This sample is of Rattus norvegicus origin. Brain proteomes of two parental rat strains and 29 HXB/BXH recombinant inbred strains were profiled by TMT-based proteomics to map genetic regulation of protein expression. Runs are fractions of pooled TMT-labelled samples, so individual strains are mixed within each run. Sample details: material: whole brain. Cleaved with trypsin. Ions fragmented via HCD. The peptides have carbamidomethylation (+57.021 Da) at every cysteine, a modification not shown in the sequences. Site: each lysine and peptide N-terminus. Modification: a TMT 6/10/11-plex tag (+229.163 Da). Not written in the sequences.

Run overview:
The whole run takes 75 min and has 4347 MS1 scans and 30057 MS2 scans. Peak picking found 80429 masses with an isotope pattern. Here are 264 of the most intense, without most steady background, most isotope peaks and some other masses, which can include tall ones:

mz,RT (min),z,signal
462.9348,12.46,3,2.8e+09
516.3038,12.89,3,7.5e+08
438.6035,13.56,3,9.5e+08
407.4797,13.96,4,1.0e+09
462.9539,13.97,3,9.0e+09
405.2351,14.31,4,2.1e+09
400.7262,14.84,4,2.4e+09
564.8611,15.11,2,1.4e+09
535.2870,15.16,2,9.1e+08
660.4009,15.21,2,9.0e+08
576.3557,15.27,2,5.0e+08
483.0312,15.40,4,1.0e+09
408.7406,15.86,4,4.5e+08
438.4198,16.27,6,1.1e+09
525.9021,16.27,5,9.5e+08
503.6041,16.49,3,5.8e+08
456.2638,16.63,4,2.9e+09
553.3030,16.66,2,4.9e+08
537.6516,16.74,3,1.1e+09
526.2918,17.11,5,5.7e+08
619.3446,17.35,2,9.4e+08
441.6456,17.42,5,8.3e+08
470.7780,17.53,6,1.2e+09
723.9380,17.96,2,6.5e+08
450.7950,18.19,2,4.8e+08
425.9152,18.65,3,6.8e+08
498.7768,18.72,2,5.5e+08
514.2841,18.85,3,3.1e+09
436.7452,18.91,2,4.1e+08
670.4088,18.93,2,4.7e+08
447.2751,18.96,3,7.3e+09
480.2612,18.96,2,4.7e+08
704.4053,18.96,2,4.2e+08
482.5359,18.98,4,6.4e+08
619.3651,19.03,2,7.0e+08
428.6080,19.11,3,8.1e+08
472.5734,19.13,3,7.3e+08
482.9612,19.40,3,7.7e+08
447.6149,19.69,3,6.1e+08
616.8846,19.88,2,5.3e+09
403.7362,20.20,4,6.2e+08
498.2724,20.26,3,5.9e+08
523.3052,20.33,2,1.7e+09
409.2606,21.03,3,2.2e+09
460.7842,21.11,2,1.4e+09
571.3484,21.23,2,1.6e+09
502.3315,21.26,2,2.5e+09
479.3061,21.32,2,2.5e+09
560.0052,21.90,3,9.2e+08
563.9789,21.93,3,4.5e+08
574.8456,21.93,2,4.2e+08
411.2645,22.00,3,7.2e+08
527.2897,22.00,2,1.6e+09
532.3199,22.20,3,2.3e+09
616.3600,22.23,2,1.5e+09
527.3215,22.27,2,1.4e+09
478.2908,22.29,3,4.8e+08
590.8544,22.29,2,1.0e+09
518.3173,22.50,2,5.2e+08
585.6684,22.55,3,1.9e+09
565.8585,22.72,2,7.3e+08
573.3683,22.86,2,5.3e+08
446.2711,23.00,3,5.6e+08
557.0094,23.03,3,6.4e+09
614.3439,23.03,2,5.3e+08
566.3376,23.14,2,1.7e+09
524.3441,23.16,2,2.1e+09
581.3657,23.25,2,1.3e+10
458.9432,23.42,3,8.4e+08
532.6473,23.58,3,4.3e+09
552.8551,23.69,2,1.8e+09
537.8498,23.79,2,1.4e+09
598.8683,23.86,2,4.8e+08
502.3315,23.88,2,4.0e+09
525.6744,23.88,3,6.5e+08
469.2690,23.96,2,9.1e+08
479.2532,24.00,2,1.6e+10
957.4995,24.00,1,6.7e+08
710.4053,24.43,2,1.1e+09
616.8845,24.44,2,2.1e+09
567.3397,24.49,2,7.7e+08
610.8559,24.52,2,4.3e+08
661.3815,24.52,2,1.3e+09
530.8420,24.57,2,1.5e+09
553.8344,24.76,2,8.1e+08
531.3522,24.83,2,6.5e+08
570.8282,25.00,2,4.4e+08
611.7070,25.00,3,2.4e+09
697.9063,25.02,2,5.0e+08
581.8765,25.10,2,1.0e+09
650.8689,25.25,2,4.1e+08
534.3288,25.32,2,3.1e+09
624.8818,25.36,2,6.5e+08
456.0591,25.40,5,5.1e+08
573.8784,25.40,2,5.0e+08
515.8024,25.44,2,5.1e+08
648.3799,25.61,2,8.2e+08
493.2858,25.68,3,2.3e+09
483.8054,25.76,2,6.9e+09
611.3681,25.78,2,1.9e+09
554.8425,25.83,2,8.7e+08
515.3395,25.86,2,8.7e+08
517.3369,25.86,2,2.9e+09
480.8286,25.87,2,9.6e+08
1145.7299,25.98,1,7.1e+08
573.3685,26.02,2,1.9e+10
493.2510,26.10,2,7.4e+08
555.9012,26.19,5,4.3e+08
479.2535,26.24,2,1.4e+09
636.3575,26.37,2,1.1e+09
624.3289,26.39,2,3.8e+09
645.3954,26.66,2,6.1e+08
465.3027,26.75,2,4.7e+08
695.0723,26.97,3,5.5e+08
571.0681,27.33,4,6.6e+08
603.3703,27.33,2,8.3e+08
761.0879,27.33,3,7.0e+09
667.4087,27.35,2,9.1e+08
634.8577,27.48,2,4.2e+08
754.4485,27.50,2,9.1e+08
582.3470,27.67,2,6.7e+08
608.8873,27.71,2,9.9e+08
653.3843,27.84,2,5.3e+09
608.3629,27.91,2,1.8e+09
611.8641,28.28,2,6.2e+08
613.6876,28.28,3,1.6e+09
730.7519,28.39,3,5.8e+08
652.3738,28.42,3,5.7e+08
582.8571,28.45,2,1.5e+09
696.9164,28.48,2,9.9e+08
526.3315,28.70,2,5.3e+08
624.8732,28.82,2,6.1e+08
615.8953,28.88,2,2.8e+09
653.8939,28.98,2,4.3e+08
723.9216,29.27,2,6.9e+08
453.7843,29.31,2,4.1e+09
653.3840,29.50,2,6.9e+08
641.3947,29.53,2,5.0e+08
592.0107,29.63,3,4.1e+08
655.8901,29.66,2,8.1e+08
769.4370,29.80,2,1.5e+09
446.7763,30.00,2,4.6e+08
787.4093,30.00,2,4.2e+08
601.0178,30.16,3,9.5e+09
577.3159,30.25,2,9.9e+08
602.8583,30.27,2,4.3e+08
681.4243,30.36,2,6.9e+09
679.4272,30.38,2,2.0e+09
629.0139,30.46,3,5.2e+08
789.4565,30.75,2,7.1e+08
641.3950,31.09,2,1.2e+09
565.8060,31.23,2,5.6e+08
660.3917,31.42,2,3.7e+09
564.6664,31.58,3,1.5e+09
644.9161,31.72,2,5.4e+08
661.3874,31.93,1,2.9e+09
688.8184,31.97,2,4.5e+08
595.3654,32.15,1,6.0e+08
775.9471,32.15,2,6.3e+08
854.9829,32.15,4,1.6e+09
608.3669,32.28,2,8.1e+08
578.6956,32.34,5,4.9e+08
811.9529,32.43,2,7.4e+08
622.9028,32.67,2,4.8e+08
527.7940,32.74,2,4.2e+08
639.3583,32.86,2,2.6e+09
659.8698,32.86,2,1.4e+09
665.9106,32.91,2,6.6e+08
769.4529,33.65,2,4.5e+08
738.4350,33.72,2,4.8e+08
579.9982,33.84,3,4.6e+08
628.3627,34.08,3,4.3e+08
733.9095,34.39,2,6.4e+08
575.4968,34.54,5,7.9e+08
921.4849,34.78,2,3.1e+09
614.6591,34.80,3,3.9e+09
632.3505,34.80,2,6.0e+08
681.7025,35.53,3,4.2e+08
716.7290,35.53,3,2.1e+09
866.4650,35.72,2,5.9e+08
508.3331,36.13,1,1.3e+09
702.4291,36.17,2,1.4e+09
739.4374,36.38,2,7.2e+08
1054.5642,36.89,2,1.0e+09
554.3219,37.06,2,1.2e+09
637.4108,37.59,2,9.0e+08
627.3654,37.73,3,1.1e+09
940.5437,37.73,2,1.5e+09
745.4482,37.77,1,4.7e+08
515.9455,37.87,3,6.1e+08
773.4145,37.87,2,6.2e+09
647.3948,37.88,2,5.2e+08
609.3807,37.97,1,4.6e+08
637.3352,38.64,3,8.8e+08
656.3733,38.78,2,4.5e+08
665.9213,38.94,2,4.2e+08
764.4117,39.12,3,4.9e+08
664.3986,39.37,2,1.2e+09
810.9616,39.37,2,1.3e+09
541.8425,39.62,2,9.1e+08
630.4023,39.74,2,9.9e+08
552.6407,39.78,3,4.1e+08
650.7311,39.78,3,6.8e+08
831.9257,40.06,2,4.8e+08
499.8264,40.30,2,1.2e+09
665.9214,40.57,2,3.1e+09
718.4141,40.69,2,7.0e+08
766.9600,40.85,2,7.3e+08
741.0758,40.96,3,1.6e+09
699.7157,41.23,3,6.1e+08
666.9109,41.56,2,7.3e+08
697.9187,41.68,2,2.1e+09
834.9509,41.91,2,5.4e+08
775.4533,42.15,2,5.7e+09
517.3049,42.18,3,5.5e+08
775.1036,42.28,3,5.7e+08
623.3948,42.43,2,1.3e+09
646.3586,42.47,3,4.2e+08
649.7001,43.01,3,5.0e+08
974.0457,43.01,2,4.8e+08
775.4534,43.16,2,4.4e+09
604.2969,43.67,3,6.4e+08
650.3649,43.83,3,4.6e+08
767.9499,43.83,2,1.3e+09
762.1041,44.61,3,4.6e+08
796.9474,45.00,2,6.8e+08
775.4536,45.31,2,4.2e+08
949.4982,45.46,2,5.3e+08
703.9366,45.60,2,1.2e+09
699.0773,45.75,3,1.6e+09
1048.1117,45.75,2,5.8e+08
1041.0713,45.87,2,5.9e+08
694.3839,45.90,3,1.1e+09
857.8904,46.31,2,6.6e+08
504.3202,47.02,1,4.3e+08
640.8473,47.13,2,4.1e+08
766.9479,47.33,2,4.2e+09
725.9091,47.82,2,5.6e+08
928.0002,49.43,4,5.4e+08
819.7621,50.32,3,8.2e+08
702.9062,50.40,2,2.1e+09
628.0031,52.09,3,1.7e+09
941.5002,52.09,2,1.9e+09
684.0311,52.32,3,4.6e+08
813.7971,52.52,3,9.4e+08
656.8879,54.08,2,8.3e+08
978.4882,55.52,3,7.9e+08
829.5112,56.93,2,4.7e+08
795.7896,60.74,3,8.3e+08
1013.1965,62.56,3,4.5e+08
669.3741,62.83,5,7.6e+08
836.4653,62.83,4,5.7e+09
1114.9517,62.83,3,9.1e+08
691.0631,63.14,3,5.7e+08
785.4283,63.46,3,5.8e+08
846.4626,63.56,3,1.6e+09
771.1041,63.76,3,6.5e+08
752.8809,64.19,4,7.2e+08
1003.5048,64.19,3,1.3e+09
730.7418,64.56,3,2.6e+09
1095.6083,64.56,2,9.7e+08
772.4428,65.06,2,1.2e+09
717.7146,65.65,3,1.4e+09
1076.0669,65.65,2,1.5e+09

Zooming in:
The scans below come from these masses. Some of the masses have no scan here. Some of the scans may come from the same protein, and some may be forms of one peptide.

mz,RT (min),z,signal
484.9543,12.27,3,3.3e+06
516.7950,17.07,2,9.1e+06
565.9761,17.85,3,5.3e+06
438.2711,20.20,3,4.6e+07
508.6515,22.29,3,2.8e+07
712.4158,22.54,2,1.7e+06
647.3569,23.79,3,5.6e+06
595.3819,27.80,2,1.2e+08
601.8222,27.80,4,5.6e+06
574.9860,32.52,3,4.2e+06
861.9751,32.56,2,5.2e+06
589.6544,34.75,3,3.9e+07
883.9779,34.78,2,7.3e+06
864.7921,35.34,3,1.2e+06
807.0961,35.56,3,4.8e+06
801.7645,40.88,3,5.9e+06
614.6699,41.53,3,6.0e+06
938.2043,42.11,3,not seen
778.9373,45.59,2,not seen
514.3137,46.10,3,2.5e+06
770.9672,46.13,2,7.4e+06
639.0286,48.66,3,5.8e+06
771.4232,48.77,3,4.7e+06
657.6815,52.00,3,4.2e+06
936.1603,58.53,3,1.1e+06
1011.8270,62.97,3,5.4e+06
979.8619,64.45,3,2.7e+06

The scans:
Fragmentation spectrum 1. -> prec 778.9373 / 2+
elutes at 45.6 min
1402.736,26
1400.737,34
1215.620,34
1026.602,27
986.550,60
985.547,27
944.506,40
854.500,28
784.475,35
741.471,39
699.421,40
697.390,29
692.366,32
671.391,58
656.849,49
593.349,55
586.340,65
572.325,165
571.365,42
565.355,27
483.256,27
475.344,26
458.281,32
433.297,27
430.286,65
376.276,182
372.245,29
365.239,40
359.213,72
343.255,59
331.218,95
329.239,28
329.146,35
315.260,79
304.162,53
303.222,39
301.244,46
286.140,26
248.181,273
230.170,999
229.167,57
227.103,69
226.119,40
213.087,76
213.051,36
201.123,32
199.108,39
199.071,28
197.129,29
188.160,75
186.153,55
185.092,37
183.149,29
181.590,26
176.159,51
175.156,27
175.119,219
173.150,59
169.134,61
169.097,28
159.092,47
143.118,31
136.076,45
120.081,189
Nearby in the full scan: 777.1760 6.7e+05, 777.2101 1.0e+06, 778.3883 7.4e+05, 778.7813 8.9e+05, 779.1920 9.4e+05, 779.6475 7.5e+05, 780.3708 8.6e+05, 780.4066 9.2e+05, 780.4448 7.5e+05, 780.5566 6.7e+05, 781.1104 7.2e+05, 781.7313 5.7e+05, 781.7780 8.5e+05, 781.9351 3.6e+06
Candidates: {"INDVICLPVER": "99%"}
Interpreted peaks: y1+ at 175.119; intact tag at 230.170; y2+ at 304.162; a1+ at 315.260; b1+ at 343.255; y4-NH3+ at 483.256; b3+ at 572.325; b4+ at 671.391; b5+ at 784.475; b6+ at 944.506; y8+ at 985.547

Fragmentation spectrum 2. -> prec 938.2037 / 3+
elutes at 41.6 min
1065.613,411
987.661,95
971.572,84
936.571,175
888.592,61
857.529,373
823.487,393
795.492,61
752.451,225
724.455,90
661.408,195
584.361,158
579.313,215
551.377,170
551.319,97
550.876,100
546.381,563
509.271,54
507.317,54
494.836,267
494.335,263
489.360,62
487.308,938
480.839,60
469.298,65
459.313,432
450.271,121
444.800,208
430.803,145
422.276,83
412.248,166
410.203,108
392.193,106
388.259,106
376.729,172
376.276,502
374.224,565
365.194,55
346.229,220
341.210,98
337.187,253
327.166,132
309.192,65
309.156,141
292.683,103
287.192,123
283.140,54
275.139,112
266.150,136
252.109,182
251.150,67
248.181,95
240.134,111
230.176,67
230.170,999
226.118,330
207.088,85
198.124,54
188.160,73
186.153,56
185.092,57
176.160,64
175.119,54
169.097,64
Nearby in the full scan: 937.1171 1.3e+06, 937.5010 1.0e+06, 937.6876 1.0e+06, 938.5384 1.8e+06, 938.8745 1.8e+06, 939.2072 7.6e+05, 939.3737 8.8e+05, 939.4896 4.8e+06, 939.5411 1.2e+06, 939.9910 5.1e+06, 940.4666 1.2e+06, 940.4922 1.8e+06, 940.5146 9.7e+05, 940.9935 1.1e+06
Candidates: {"GSLPPAALEPQTTVIHNPVDGIK": "99%"}
Interpreted peaks: internal PA at 169.097; internal PQ-CO at 198.124; internal PQ at 226.118; intact tag at 230.170; internal PAA at 240.134; internal IH at 251.150; internal HN at 252.109; internal PPA at 266.150; b1+ at 287.192; internal PQT-H2O at 309.156; internal PQT at 327.166; internal PPAA at 337.187; a2+ at 346.229; internal IHN at 365.194; b2+ at 374.224; y1+ at 376.276; internal PPAAL at 450.271; a3+ at 459.313; b3-H2O+ at 469.298; b3+ at 487.308; y2+ at 489.360; y3+ at 546.381; internal PPAALE at 579.313; b4+ at 584.361; y4+ at 661.408; a6+ at 724.455; b6+ at 752.451; a7+ at 795.492; b7+ at 823.487; y6+ at 857.529; b8+ at 936.571; y7+ at 971.572; b9+ at 1065.613

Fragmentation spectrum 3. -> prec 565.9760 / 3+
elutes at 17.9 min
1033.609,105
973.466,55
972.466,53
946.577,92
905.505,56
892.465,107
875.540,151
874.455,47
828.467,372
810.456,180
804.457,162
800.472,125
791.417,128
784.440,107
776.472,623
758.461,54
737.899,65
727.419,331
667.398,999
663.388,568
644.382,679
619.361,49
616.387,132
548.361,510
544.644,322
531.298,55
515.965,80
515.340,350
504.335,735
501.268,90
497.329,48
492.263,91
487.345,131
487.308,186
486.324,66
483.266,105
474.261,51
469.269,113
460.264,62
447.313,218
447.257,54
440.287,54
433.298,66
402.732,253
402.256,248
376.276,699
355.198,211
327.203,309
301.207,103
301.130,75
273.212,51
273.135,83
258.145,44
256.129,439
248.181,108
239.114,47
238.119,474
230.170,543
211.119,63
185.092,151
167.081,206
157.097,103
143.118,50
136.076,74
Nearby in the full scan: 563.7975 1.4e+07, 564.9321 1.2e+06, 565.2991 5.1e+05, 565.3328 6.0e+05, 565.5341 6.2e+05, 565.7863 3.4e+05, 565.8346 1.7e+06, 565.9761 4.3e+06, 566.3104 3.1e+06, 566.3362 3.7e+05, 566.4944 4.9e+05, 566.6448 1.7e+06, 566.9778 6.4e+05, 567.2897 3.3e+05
Candidates: {"ATIEM(ox)THYQK": "99%"}
Interpreted peaks: immonium Y at 136.076; intact tag at 230.170; a1+ at 273.212; b1+ at 301.207; y1+ at 376.276; b2+ at 402.256; y4++ at 402.732; y2-H2O+ at 486.324; y2-NH3+ at 487.308; a3+ at 487.345; b3-H2O+ at 497.329; y2+ at 504.335; b3+ at 515.340; p-CH4SO+++ at 544.644; a4+ at 616.387; b4+ at 644.382; y3+ at 667.398; b5-CH4SO+ at 727.419; b5+ at 791.417; y4+ at 804.457; b6-CH4SO+ at 828.467; b6-H2O+ at 874.455; b6+ at 892.465; y5+ at 905.505

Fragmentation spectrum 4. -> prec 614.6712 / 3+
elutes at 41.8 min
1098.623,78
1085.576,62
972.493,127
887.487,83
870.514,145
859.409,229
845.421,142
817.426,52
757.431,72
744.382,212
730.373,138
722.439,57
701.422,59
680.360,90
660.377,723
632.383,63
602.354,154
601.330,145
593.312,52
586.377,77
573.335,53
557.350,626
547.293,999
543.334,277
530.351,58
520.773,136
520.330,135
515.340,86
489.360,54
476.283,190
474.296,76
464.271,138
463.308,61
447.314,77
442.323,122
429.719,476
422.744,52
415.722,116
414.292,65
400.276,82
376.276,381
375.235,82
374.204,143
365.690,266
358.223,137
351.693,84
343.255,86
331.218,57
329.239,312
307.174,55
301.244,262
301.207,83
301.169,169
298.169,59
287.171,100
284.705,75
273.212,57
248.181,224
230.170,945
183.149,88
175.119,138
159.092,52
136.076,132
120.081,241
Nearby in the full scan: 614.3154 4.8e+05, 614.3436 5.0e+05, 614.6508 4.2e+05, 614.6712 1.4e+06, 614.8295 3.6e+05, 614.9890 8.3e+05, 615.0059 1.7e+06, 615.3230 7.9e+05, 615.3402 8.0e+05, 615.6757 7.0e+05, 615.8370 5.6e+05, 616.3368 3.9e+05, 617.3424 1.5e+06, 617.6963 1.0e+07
Candidates: {"TTDLPLLDMHTVTR": "99%"}
Interpreted peaks: y1+ at 175.119; intact tag at 230.170; y5-H2O++ at 298.169; y5++ at 307.174; b1+ at 331.218; y3+ at 375.235; y4+ at 476.283; b3+ at 547.293; a4+ at 632.383; b4+ at 660.377; y6+ at 744.382; b5+ at 757.431; y7+ at 859.409; b6+ at 870.514; y8+ at 972.493; y9+ at 1085.576; b8+ at 1098.623

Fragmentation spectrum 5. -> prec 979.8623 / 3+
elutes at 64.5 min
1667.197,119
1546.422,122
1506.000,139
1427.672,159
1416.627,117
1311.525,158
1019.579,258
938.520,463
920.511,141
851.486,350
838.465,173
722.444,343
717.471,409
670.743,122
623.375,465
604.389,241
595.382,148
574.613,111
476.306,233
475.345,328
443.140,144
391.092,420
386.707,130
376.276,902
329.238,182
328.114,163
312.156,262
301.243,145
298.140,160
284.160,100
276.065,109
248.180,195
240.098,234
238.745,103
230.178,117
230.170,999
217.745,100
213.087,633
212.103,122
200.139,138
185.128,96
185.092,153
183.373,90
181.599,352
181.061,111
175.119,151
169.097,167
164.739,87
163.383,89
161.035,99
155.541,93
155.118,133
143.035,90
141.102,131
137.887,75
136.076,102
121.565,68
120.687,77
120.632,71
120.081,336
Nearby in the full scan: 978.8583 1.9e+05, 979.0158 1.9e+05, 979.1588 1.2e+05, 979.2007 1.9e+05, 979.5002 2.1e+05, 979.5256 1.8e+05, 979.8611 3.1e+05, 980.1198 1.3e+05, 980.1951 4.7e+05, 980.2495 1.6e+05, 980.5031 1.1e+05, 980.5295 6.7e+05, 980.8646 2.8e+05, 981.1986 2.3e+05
Candidates: {"VFFVESVCDDPDVIAANILEVK": "99%"}
Interpreted peaks: immonium F at 120.081; internal DP-CO at 185.092; internal IA at 185.128; internal DP at 213.087; intact tag at 230.170; internal CD at 276.065; a1+ at 301.243; internal PDV at 312.156; internal DDP at 328.114; b1+ at 329.238; y1+ at 376.276; internal CDD at 391.092; internal DDPD at 443.140; y2+ at 475.345; b2+ at 476.306; a3+ at 595.382; y3+ at 604.389; b3+ at 623.375; y4+ at 717.471; b4+ at 722.444; b5+ at 851.486; b6-H2O+ at 920.511; b6+ at 938.520; b7-H2O+ at 1019.579; b10+ at 1427.672

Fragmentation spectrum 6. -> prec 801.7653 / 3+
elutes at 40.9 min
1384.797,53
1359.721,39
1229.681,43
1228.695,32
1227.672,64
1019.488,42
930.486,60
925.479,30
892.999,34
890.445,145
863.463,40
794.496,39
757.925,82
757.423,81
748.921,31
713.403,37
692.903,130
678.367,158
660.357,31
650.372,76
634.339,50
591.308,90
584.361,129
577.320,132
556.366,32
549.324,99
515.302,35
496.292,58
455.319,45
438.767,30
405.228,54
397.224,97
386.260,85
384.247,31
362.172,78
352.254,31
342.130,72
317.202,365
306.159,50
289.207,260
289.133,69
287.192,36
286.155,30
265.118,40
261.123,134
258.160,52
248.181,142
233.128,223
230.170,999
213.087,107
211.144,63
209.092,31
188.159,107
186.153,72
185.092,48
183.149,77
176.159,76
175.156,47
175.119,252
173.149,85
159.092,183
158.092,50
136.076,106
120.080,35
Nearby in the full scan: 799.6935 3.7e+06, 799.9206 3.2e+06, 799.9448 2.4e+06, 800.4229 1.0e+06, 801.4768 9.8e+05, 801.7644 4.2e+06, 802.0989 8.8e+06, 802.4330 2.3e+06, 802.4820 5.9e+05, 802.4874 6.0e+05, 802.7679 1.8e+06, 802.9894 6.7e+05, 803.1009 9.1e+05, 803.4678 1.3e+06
Candidates: {"SPYTPDEPKEPIWVMR": "99%"}
Interpreted peaks: immonium Y at 136.076; y1-NH3+ at 158.092; immonium W at 159.092; y1+ at 175.119; internal PI-CO at 183.149; internal PD-CO at 185.092; internal PI at 211.144; internal PD at 213.087; intact tag at 230.170; internal PY-CO at 233.128; internal WV-CO at 258.160; internal PY at 261.123; internal YT at 265.118; internal WV at 286.155; y2-NH3+ at 289.133; a1+ at 289.207; y2+ at 306.159; b1+ at 317.202; internal PDE at 342.130; internal PYT at 362.172; a2+ at 386.260; internal PIW at 397.224; y3+ at 405.228; internal PK at 455.319; internal PIWV at 496.292; a3+ at 549.324; b3+ at 577.320; internal EPK at 584.361; y4+ at 591.308; a4+ at 650.372; b4-H2O+ at 660.357; b4+ at 678.367; y9++ at 692.903; internal EPKE at 713.403; y10++ at 757.423; y10++ iso1 at 757.925; internal PKEPI at 794.496; y12++ at 863.463; b6+ at 890.445; internal PDEPKE at 925.479; y7+ at 930.486; b7+ at 1019.488; y9+ at 1384.797

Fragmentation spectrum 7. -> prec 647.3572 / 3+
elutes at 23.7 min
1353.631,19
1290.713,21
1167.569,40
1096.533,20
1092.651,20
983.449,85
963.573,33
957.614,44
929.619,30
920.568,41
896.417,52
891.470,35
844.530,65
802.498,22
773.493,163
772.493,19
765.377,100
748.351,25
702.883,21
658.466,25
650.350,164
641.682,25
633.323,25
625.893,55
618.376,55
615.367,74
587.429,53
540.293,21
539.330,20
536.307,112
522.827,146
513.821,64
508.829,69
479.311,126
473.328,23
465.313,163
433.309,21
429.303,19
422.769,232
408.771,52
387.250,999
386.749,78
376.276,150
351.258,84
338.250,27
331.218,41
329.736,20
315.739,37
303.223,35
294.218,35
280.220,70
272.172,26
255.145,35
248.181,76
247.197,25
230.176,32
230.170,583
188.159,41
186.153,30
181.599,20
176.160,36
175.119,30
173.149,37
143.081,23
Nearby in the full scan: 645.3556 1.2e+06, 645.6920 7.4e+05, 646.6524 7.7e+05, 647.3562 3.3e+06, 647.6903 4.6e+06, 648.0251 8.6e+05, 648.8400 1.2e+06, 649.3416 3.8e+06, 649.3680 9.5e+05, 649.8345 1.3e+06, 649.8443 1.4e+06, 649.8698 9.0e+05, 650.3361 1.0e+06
Candidates: {"KADALSMDNCK": "99%"}
Interpreted peaks: intact tag at 230.170; b1++ at 294.218; b2++ at 329.736; y1+ at 376.276; b3++ at 387.250; b4++ at 422.769; b5++ at 479.311; b6-H2O++ at 513.821; b6++ at 522.827; y2+ at 536.307; b1+ at 587.429; y3-NH3+ at 633.323; p-NH3+++ at 641.682; y3+ at 650.350; b2+ at 658.466; b9++ at 702.883; y4-NH3+ at 748.351; y4+ at 765.377; b3+ at 773.493; b4+ at 844.530; y5+ at 896.417; a5+ at 929.619; b5+ at 957.614; y6+ at 983.449; y7+ at 1096.533; y8+ at 1167.569; b8+ at 1290.713; y10+ at 1353.631

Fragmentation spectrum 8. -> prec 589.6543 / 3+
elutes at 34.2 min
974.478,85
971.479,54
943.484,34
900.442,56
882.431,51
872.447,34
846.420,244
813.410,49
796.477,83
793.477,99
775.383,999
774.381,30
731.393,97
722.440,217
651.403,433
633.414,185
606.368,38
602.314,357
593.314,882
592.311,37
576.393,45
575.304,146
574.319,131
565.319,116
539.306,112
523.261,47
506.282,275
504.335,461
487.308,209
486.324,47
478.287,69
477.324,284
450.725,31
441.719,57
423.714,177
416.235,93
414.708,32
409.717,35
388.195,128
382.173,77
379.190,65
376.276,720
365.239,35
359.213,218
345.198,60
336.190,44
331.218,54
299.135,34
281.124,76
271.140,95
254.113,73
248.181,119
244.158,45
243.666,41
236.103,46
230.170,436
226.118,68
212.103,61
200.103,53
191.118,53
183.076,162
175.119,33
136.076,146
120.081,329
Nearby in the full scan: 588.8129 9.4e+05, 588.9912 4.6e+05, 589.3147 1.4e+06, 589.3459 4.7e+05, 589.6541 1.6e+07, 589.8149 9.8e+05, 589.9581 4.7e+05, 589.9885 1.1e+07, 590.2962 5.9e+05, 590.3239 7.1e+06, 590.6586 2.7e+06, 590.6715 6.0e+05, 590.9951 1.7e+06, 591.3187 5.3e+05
Candidates: {"EGWPNSAYGVTK": "99%"}
Interpreted peaks: immonium Y at 136.076; intact tag at 230.170; internal PNS-H2O at 281.124; internal PNS at 299.135; a1+ at 331.218; b1+ at 359.213; y1+ at 376.276; b2+ at 416.235; y2+ at 477.324; a3+ at 574.319; y3+ at 576.393; b3+ at 602.314; y4+ at 633.414; y5+ at 796.477; b5+ at 813.410; a6+ at 872.447; b6-H2O+ at 882.431; b6+ at 900.442; a7+ at 943.484; b7+ at 971.479

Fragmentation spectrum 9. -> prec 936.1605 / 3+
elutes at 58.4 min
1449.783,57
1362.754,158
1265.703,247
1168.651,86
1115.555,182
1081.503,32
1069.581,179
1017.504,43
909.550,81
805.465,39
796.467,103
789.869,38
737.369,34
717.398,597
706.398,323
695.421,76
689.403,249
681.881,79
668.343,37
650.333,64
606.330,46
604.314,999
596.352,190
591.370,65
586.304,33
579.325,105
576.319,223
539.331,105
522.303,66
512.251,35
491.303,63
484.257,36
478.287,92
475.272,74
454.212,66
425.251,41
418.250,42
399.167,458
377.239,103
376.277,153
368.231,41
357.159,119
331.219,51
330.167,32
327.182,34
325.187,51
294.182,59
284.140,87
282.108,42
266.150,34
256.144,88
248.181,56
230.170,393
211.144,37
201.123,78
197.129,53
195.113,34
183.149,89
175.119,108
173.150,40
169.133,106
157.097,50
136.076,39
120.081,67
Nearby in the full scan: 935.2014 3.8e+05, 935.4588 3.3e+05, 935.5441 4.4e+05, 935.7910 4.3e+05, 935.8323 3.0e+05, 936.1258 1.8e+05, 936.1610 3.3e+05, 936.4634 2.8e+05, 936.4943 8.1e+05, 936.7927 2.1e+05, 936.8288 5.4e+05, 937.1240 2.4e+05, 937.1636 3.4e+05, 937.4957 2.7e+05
Candidates: {"TSGEIPWDLESPPVCLTVGPGPIR": "99%"}
Interpreted peaks: internal VG at 157.097; internal PV-CO at 169.133; y1+ at 175.119; internal IP-CO at 183.149; internal PP at 195.113; internal PV at 197.129; internal TV at 201.123; internal IP at 211.144; intact tag at 230.170; internal PW-CO at 256.144; internal PW at 284.140; internal PPV at 294.182; internal LES at 330.167; b1+ at 331.219; internal PVC at 357.159; y3-NH3+ at 368.231; internal PWD at 399.167; b2+ at 418.250; y4-NH3+ at 425.251; internal PPVC at 454.212; b3+ at 475.272; internal IPWD at 512.251; y5-NH3+ at 522.303; y5+ at 539.331; y11-NH3++ at 576.319; y6-NH3+ at 579.325; b4-H2O+ at 586.304; y6+ at 596.352; b4+ at 604.314; internal PPVCLT at 668.343; y13++ at 681.881; a5+ at 689.403; y7+ at 695.421; b5+ at 717.398; y8+ at 796.467; y9+ at 909.550; y10+ at 1069.581; b8+ at 1115.555; y11+ at 1168.651; y12+ at 1265.703; y13+ at 1362.754; y14+ at 1449.783

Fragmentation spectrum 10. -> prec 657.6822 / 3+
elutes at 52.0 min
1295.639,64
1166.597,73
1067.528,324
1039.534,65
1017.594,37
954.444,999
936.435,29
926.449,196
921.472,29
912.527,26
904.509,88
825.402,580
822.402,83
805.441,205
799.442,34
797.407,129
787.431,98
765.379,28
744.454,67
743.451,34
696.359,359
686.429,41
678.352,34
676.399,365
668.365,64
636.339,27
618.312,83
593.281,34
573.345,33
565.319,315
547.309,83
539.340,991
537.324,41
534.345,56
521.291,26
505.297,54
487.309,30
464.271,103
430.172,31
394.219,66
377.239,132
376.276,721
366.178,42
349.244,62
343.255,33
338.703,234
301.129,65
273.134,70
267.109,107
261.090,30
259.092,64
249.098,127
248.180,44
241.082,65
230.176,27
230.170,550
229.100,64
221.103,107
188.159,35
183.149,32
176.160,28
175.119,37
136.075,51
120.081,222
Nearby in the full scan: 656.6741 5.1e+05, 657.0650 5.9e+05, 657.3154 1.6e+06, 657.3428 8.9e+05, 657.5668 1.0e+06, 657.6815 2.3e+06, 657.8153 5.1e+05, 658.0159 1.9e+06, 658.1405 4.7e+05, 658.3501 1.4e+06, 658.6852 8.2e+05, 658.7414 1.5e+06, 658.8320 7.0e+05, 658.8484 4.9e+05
Candidates: {"FSTMEELVEHYK": "99%"}
Interpreted peaks: immonium F at 120.081; immonium Y at 136.075; intact tag at 230.170; internal EE-H2O at 241.082; internal EH-H2O at 249.098; internal EE at 259.092; internal ME at 261.090; internal EH at 267.109; internal HY-CO at 273.134; internal HY at 301.129; y3++ at 338.703; a1+ at 349.244; internal VEH at 366.178; y1+ at 376.276; b1+ at 377.239; y4-H2O++ at 394.219; internal EHY at 430.172; b2+ at 464.271; a3+ at 537.324; y2+ at 539.340; b3-H2O+ at 547.309; b3+ at 565.319; a4+ at 668.365; y3+ at 676.399; b4-H2O+ at 678.352; b4+ at 696.359; y4-H2O+ at 787.431; a5+ at 797.407; y4+ at 805.441; b5+ at 825.402; y5+ at 904.509; a6+ at 926.449; b6-H2O+ at 936.435; b6+ at 954.444; y6+ at 1017.594; a7+ at 1039.534; b7+ at 1067.528; b8+ at 1166.597; b9+ at 1295.639

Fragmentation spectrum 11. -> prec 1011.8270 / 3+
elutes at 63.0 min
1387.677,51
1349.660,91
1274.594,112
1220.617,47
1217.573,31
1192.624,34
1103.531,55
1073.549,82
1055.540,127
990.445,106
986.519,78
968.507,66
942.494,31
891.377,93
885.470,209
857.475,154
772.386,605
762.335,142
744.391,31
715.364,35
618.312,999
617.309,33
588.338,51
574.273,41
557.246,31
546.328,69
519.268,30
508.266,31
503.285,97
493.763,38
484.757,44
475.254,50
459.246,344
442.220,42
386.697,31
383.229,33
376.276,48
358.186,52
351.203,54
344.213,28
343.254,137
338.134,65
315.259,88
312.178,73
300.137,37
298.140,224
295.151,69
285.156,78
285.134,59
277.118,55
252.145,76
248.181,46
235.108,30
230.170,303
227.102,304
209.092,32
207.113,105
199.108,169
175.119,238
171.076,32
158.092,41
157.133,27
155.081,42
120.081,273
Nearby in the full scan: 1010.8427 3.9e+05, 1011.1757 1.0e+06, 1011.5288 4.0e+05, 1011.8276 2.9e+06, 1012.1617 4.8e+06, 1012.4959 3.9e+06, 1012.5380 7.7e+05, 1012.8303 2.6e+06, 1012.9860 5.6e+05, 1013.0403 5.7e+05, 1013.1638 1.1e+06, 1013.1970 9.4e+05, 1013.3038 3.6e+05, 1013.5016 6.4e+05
Candidates: {"ICDPGLTSFEPEALGNLVEGMDFHR": "99%"}
Interpreted peaks: immonium F at 120.081; internal PG at 155.081; y1-NH3+ at 158.092; y1+ at 175.119; internal EP-CO at 199.108; internal SF-CO at 207.113; internal EP-H2O at 209.092; internal EP at 227.102; intact tag at 230.170; internal SF at 235.108; internal FE at 277.118; internal FH at 285.134; internal LGN at 285.156; y2-NH3+ at 295.151; internal PEA at 298.140; y2+ at 312.178; a1+ at 315.259; b1+ at 343.254; y3-NH3+ at 442.220; y3+ at 459.246; b2+ at 503.285; y4-NH3+ at 557.246; y4+ at 574.273; b3+ at 618.312; b4+ at 715.364; a5+ at 744.391; y6+ at 762.335; b5+ at 772.386; a6+ at 857.475; b6+ at 885.470; y7+ at 891.377; b7-H2O+ at 968.507; b7+ at 986.519; y8+ at 990.445; b8-H2O+ at 1055.540; b8+ at 1073.549; y9+ at 1103.531; a9+ at 1192.624; y10+ at 1217.573; b9+ at 1220.617; y11+ at 1274.594; b10+ at 1349.660; y12+ at 1387.677

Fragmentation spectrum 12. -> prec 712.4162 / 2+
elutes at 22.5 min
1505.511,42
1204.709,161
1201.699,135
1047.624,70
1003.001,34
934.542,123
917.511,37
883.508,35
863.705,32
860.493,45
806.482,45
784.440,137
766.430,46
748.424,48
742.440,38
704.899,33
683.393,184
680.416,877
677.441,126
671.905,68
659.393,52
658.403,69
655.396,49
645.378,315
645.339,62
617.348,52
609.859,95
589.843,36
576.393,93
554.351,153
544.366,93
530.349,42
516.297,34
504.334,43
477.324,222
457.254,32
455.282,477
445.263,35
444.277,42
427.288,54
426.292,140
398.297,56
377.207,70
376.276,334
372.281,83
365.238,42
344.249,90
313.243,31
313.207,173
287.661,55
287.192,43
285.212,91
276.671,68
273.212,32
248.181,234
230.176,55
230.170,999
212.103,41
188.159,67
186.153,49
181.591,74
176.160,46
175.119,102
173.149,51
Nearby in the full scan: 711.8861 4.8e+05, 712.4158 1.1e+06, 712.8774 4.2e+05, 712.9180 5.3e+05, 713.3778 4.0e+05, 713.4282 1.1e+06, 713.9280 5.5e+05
Candidates: {"M(ox)LQETVTK": "99%"}
Interpreted peaks: intact tag at 230.170; y1+ at 376.276; b1+ at 377.207; b2-CH4SO+ at 426.292; y2+ at 477.324; b3-CH4SO+ at 554.351; y3+ at 576.393; y4+ at 677.441; p-CH4SO++ at 680.416; b4-CH4SO+ at 683.393; b5-CH4SO+ at 784.440; y5+ at 806.482; b6-CH4SO+ at 883.508; y6-NH3+ at 917.511; y6+ at 934.542; y7+ at 1047.624

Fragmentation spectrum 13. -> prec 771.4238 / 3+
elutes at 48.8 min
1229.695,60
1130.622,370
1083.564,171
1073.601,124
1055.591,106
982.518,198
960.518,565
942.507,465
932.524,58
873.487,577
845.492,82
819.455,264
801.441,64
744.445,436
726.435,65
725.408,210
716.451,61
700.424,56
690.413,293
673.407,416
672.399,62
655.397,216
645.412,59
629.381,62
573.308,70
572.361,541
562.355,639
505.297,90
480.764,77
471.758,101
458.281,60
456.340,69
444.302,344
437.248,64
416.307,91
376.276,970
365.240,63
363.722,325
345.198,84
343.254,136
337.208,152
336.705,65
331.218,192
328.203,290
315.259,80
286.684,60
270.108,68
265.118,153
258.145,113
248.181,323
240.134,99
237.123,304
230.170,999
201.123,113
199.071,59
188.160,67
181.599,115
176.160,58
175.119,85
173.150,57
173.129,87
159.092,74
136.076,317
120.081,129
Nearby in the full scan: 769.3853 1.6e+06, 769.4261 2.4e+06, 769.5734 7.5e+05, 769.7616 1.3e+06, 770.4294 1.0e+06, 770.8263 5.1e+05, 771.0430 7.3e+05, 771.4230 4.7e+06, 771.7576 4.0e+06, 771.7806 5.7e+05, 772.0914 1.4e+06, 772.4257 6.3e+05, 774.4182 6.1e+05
Candidates: {"TIQTAESLGVTYEQWK": "99%"}
Interpreted peaks: immonium Y at 136.076; immonium W at 159.092; internal SL-CO at 173.129; internal SL at 201.123; intact tag at 230.170; internal TY-CO at 237.123; internal SLG-H2O at 240.134; internal SLG at 258.145; internal TY at 265.118; b1+ at 331.218; y1+ at 376.276; a2+ at 416.307; b2+ at 444.302; y2+ at 562.355; b3+ at 572.361; a4+ at 645.412; b4-H2O+ at 655.397; y3-H2O+ at 672.399; b4+ at 673.407; y3+ at 690.413; a5+ at 716.451; b5-H2O+ at 726.435; b5+ at 744.445; y4-H2O+ at 801.441; y4+ at 819.455; a6+ at 845.492; b6+ at 873.487; a7+ at 932.524; b7-H2O+ at 942.507; b7+ at 960.518; y5+ at 982.518; b8-H2O+ at 1055.591; b8+ at 1073.601; y6+ at 1083.564; b9+ at 1130.622; b10+ at 1229.695

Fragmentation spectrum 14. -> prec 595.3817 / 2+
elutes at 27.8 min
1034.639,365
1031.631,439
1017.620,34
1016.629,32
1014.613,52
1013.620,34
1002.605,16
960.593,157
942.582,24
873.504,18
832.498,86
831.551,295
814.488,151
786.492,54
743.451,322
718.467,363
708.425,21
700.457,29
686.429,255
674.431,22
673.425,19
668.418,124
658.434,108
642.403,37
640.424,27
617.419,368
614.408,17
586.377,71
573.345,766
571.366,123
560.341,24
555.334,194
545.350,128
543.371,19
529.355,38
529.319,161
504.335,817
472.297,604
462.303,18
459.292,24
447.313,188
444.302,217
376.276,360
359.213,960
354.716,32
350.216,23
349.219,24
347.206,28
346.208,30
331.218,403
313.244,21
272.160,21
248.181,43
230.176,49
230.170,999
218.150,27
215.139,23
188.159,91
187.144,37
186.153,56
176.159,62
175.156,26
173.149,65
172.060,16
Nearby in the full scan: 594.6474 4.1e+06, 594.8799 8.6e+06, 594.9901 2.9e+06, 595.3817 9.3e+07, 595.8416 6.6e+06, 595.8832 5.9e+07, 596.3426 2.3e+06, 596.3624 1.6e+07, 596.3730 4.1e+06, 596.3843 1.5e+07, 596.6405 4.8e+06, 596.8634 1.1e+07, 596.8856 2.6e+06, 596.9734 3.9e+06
Candidates: {"ELTIGAK": "99%"}
Interpreted peaks: internal LT-CO at 187.144; internal LT at 215.139; intact tag at 230.170; internal TIG at 272.160; a1+ at 331.218; b1+ at 359.213; y1+ at 376.276; a2+ at 444.302; y2+ at 447.313; b2+ at 472.297; y3+ at 504.335; a3+ at 545.350; b3-H2O+ at 555.334; b3+ at 573.345; p-H2O++ at 586.377; y4+ at 617.419; a4+ at 658.434; b4-H2O+ at 668.418; b4+ at 686.429; y5-H2O+ at 700.457; y5+ at 718.467; b5+ at 743.451; a6+ at 786.492; b6+ at 814.488; y6+ at 831.551

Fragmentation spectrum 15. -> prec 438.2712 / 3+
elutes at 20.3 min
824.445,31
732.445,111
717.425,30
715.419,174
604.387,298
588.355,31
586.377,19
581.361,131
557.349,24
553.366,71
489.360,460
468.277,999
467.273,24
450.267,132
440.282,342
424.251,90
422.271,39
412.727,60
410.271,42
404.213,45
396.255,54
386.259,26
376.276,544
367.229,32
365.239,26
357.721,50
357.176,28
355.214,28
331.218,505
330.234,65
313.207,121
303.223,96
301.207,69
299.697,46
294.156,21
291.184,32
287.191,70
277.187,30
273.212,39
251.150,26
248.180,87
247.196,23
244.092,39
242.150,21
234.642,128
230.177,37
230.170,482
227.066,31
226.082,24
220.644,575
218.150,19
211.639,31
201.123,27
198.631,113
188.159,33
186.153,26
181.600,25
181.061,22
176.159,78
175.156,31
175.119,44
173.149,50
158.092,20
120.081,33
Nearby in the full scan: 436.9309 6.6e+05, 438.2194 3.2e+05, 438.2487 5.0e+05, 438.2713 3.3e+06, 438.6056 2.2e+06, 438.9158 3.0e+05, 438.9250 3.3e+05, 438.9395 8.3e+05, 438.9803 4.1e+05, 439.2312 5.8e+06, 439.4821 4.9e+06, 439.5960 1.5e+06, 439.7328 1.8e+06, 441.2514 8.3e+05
Candidates: {"THLQDLK": "99%"}
Interpreted peaks: intact tag at 230.170; b2++ at 234.642; internal LQ at 242.150; internal QD at 244.092; internal HL at 251.150; b3++ at 291.184; a1+ at 303.223; b1+ at 331.218; b4++ at 355.214; internal LQD at 357.176; y4-H2O++ at 357.721; y1+ at 376.276; b5-NH3++ at 404.213; b5++ at 412.727; a2+ at 440.282; b2-H2O+ at 450.267; b2+ at 468.277; y2+ at 489.360; a3+ at 553.366; b3+ at 581.361; y3-H2O+ at 586.377; y3+ at 604.387; y4-NH3+ at 715.419; y4+ at 732.445; b5+ at 824.445

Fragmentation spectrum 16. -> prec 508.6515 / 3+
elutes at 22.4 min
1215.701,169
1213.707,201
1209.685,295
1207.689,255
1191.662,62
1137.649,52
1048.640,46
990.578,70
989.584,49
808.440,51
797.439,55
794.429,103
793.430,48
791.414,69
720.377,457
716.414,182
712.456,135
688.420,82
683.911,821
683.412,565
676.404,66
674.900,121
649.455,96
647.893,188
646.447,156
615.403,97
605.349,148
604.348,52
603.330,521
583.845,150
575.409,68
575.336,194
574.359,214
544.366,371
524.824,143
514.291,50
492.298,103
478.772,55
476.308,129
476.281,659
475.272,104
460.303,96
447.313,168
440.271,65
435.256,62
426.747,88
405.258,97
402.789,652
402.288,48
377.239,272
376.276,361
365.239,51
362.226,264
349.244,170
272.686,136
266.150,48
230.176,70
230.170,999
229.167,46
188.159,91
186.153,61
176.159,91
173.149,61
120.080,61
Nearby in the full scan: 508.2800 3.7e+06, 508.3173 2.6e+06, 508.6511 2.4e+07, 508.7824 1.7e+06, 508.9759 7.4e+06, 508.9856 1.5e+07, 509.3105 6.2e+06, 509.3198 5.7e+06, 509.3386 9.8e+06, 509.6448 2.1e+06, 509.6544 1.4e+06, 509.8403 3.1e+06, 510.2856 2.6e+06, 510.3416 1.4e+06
Candidates: {"FVEDAKK": "99%"}
Interpreted peaks: immonium F at 120.080; intact tag at 230.170; a1+ at 349.244; y1+ at 376.276; b1+ at 377.239; y3++ at 402.789; y4++ at 460.303; b2+ at 476.308; y5++ at 524.824; y6++ at 574.359; b3+ at 605.349; b4+ at 720.377; b5+ at 791.414; y5+ at 1048.640

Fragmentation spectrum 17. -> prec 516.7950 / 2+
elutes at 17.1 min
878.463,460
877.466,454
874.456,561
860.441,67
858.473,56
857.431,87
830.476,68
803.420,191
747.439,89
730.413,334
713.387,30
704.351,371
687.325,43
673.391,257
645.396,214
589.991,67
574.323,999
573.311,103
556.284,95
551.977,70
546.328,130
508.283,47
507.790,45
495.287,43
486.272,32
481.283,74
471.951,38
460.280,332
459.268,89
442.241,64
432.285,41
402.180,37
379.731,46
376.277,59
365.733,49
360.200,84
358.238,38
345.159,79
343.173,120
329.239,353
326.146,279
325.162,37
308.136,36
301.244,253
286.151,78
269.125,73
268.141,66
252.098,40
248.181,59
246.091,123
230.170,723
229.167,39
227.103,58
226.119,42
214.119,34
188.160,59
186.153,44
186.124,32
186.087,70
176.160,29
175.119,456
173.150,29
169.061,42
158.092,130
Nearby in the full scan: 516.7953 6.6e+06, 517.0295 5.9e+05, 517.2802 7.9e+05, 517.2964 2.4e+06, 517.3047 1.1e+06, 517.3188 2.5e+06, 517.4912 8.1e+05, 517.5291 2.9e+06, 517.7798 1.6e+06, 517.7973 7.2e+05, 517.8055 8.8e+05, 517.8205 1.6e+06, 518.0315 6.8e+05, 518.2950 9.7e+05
Candidates: {"VMNVGQR": "99%"}
Interpreted peaks: y1-NH3+ at 158.092; y1+ at 175.119; internal GQ at 186.087; internal NV-CO at 186.124; internal NV at 214.119; intact tag at 230.170; internal MN at 246.091; y2-NH3+ at 286.151; a1+ at 301.244; b1+ at 329.239; y3-NH3+ at 343.173; internal MNV at 345.159; y3+ at 360.200; internal MNVG at 402.180; a2+ at 432.285; y4-NH3+ at 442.241; y4+ at 459.268; b2+ at 460.280; p-H2O++ at 507.790; p-NH3++ at 508.283; a3+ at 546.328; y5-NH3+ at 556.284; y5+ at 573.311; b3+ at 574.323; a4+ at 645.396; b4+ at 673.391; y6-NH3+ at 687.325; y6+ at 704.351; b5-NH3+ at 713.387; b5+ at 730.413; a6+ at 830.476; b6+ at 858.473

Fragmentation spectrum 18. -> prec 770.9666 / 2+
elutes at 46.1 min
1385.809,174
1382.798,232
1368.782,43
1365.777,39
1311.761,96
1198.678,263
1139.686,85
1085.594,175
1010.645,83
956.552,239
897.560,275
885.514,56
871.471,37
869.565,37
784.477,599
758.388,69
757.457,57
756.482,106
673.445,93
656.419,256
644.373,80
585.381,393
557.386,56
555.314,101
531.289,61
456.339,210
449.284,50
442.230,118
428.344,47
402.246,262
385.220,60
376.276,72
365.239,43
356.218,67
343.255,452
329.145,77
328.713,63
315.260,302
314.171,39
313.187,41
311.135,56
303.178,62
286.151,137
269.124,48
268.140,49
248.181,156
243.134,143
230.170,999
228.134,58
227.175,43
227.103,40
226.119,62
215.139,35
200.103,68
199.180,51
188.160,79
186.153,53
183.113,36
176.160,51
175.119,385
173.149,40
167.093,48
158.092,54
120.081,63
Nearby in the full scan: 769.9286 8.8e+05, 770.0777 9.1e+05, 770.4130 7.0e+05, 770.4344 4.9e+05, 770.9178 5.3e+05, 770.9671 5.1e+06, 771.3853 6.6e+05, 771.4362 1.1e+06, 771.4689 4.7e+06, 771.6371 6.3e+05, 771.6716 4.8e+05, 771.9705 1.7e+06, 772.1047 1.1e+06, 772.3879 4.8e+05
Candidates: {"LLEAQILEVQR": "99%"}
Interpreted peaks: y1-NH3+ at 158.092; y1+ at 175.119; internal IL-CO at 199.180; internal AQ at 200.103; internal LE-CO at 215.139; internal IL at 227.175; internal VQ at 228.134; intact tag at 230.170; internal LE at 243.134; y2-NH3+ at 286.151; y2+ at 303.178; internal EAQ-H2O at 311.135; internal AQI at 313.187; internal LEA at 314.171; a1+ at 315.260; internal EAQ at 329.145; b1+ at 343.255; internal ILE at 356.218; y3-NH3+ at 385.220; y3+ at 402.246; a2+ at 428.344; internal LEAQ at 442.230; b2+ at 456.339; y4+ at 531.289; a3+ at 557.386; b3+ at 585.381; y5+ at 644.373; b4+ at 656.419; a5+ at 756.482; y6+ at 757.457; b5+ at 784.477; a6+ at 869.565; y7+ at 885.514; b6+ at 897.560; y8+ at 956.552; b7+ at 1010.645; y9+ at 1085.594; b8+ at 1139.686; y10+ at 1198.678

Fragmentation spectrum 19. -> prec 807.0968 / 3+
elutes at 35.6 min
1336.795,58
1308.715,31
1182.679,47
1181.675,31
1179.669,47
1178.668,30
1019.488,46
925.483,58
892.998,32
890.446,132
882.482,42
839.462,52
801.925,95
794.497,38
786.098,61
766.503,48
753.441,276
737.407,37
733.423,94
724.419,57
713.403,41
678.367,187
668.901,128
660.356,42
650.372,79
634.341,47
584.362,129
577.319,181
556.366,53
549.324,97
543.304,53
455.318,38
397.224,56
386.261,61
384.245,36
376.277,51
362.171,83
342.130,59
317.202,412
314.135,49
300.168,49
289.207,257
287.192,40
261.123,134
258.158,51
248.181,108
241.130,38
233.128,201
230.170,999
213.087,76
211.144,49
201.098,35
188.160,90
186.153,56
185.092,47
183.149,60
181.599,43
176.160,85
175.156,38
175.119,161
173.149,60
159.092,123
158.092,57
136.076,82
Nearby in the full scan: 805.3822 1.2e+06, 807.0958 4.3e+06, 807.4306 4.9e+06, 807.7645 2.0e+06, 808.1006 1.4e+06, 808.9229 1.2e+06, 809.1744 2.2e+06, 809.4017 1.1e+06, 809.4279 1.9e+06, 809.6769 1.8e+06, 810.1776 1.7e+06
Against scan 6, this peptide measures about 15.99 Da heavier. Recurring here: that scan's b1+, b3+, b4+, b6+, b7+ and y1+.
Candidates: {"SPYTPDEPKEPIWVM(ox)R": "99%"}
Interpreted peaks: immonium Y at 136.076; y1-NH3+ at 158.092; immonium W at 159.092; y1+ at 175.119; intact tag at 230.170; y2-CH4SO+ at 258.158; a1+ at 289.207; internal TPD at 314.135; b1+ at 317.202; internal PDE at 342.130; internal PYT at 362.171; a2+ at 386.261; internal PIW at 397.224; y4-CH4SO+ at 543.304; a3+ at 549.324; b3+ at 577.319; internal EPK at 584.362; a4+ at 650.372; b4-H2O+ at 660.356; b4+ at 678.367; internal EPKE at 713.403; b9++ at 737.407; y6-CH4SO+ at 753.441; internal PKEPI at 794.497; b10++ at 801.925; y7-CH4SO+ at 882.482; b6+ at 890.446; internal PDEPKE at 925.483; b7+ at 1019.488; y9-CH4SO+ at 1336.795

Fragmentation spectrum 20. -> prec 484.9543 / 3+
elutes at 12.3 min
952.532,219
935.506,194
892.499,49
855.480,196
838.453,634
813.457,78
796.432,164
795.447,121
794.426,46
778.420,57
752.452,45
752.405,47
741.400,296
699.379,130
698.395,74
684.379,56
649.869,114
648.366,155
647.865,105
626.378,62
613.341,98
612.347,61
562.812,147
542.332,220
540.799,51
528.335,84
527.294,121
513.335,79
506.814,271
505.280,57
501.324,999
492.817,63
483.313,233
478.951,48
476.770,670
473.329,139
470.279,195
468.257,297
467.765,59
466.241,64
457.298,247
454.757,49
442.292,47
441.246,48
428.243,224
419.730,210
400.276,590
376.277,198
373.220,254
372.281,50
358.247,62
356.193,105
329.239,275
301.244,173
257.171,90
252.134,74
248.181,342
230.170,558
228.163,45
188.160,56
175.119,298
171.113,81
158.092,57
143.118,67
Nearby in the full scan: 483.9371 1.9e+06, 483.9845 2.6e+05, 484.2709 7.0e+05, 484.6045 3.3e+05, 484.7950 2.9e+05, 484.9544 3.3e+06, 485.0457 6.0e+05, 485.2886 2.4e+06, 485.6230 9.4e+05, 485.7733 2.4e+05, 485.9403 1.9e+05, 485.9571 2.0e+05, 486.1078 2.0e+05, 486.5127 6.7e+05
Candidates: {"VATPPGATRPTR": "99%"}
Interpreted peaks: y1-NH3+ at 158.092; y1+ at 175.119; intact tag at 230.170; internal PPG at 252.134; a1+ at 301.244; b1+ at 329.239; y3-NH3+ at 356.193; a2+ at 372.281; y3+ at 373.220; b2+ at 400.276; y8-NH3++ at 419.730; y8++ at 428.243; y9-H2O++ at 467.765; y9-NH3++ at 468.257; a3+ at 473.329; y9++ at 476.770; p-H2O+++ at 478.951; b3-H2O+ at 483.313; b3+ at 501.324; y10++ at 527.294; y11++ at 562.812; y5-NH3+ at 613.341; y6-NH3+ at 684.379; y7-NH3+ at 741.400; b6+ at 752.452; y8-NH3+ at 838.453; y8+ at 855.480; y9-NH3+ at 935.506; y9+ at 952.532

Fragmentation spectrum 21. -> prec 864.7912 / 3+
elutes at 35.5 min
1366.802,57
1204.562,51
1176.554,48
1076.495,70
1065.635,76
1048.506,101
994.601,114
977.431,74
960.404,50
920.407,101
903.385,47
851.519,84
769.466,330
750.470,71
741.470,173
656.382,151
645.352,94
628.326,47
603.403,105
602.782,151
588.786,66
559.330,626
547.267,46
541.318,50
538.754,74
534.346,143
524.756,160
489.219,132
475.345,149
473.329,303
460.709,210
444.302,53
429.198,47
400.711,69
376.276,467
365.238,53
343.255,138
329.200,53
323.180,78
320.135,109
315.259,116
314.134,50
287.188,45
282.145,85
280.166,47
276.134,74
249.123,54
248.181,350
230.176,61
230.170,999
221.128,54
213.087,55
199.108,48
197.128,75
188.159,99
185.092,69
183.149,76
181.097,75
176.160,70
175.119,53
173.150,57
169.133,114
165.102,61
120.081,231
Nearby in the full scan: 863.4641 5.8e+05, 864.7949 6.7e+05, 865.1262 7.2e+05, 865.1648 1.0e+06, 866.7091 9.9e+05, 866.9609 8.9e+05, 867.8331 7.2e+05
Candidates: {"SRGDCDGVQINNPVTFQVK": "99%"}
Interpreted peaks: immonium F at 120.081; intact tag at 230.170; b4++ at 323.180; y1+ at 376.276; b6++ at 460.709; y2+ at 475.345; b7++ at 489.219; b8++ at 538.754; b9++ at 602.782; y3+ at 603.403; b4-NH3+ at 628.326; b4+ at 645.352; y4+ at 750.470; y5+ at 851.519; b6-NH3+ at 903.385; b6+ at 920.407; b7-NH3+ at 960.404; b7+ at 977.431; a8+ at 1048.506; b8+ at 1076.495; b9+ at 1204.562

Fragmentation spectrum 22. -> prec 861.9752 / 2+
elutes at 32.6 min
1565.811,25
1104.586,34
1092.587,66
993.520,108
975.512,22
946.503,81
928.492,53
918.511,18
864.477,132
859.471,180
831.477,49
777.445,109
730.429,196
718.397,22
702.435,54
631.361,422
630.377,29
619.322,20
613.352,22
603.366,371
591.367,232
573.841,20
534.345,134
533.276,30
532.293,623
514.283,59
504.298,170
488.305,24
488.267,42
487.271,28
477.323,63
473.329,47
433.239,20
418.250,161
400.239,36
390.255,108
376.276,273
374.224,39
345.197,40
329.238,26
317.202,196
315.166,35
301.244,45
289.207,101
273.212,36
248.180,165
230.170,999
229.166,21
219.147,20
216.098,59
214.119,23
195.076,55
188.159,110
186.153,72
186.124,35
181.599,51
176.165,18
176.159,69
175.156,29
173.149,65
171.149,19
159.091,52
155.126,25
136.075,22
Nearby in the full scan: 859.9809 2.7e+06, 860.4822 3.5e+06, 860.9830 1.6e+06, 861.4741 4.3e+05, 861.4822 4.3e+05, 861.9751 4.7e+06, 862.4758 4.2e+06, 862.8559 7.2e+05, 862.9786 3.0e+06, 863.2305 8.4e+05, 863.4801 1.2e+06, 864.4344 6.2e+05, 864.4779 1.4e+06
Candidates: {"STNVVESWGGTK": "99%"}
Interpreted peaks: immonium W at 159.091; internal NV-CO at 186.124; internal NV at 214.119; internal TN at 216.098; intact tag at 230.170; a1+ at 289.207; internal TNV at 315.166; b1+ at 317.202; y1+ at 376.276; a2+ at 390.255; b2-H2O+ at 400.239; b2+ at 418.250; y2+ at 477.323; a3+ at 504.298; b3-H2O+ at 514.283; b3+ at 532.293; y3+ at 534.345; y4+ at 591.367; a4+ at 603.366; b4-H2O+ at 613.352; b4+ at 631.361; a5+ at 702.435; b5+ at 730.429; y5+ at 777.445; a6+ at 831.477; b6+ at 859.471; y6+ at 864.477; a7+ at 918.511; b7-H2O+ at 928.492; b7+ at 946.503; y7-H2O+ at 975.512; y7+ at 993.520; y8+ at 1092.587

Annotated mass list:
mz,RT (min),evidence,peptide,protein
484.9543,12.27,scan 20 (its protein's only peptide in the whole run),VATPPGATRPTR,Cbarp (rests on one peptide)
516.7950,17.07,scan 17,VMNVGQR,Pfkfb2
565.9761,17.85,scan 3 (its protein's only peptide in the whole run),ATIEM(ox)THYQK,Oxa1l (rests on one peptide)
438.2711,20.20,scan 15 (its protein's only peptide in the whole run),THLQDLK,Septin3 (or a close relative) (rests on one peptide)
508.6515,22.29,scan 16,FVEDAKK,a variant or close relative of Cbr1
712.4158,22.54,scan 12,M(ox)LQETVTK,Gcc2
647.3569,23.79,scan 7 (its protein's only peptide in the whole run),KADALSMDNCK,Dnajb14 (rests on one peptide)
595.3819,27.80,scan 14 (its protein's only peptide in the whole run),ELTIGAK,S100a6 (rests on one peptide)
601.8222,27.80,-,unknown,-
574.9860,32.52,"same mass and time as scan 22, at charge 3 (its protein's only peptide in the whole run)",STNVVESWGGTK,Elapor2 (rests on one peptide)
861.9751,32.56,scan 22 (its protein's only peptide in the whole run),STNVVESWGGTK,Elapor2 (rests on one peptide)
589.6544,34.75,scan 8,EGWPNSAYGVTK,Cbr1
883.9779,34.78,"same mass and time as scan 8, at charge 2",EGWPNSAYGVTK,Cbr1
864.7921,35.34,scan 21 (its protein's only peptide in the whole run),SRGDCDGVQINNPVTFQVK,Itgb2 (rests on one peptide)
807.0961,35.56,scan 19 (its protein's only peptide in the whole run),SPYTPDEPKEPIWVM(ox)R,Apba1 (rests on one peptide)
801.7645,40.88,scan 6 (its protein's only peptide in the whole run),SPYTPDEPKEPIWVMR,Apba1 (rests on one peptide)
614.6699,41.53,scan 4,TTDLPLLDMHTVTR,Gcc2
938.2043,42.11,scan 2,GSLPPAALEPQTTVIHNPVDGIK,Camk2b
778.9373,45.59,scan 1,INDVICLPVER,Bbs7
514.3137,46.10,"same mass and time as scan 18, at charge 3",LLEAQILEVQR,Gcc2
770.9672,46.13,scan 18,LLEAQILEVQR,Gcc2
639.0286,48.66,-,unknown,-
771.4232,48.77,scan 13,TIQTAESLGVTYEQWK,Pfkfb2
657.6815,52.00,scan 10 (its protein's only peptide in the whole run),FSTMEELVEHYK,Nck1 (rests on one peptide)
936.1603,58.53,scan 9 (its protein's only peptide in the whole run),TSGEIPWDLESPPVCLTVGPGPIR,Arhgef10l (rests on one peptide)
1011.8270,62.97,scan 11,ICDPGLTSFEPEALGNLVEGMDFHR,Camk2b
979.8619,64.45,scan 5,VFFVESVCDDPDVIAANILEVK,Pfkfb2

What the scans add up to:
- Scans 2 and 11: 2 peptides of Calcium/calmodulin-dependent protein kinase type II subunit beta (Camk2b, P08413). These scans cover residues 370-392 and 436-460 of its 542 residues.
- Scans 4, 12 and 18: 3 peptides of GRIP and coiled-coil domain-containing protein 2 (Gcc2, D3ZZL9). These scans cover residues 1075-1085, 1387-1394 and 1490-1503 of its 1679 residues.
- Scans 5, 13 and 17: 3 peptides of 6-phosphofructo-2-kinase/fructose-2,6-bisphosphatase 2 (Pfkfb2, Q9JJH5). These scans cover residues 154-175, 221-227 and 310-325 of its 557 residues.
- Scans 8 and 16: 2 peptides of Carbonyl reductase [NADPH] 1 (Cbr1, P47727) or of its close relatives.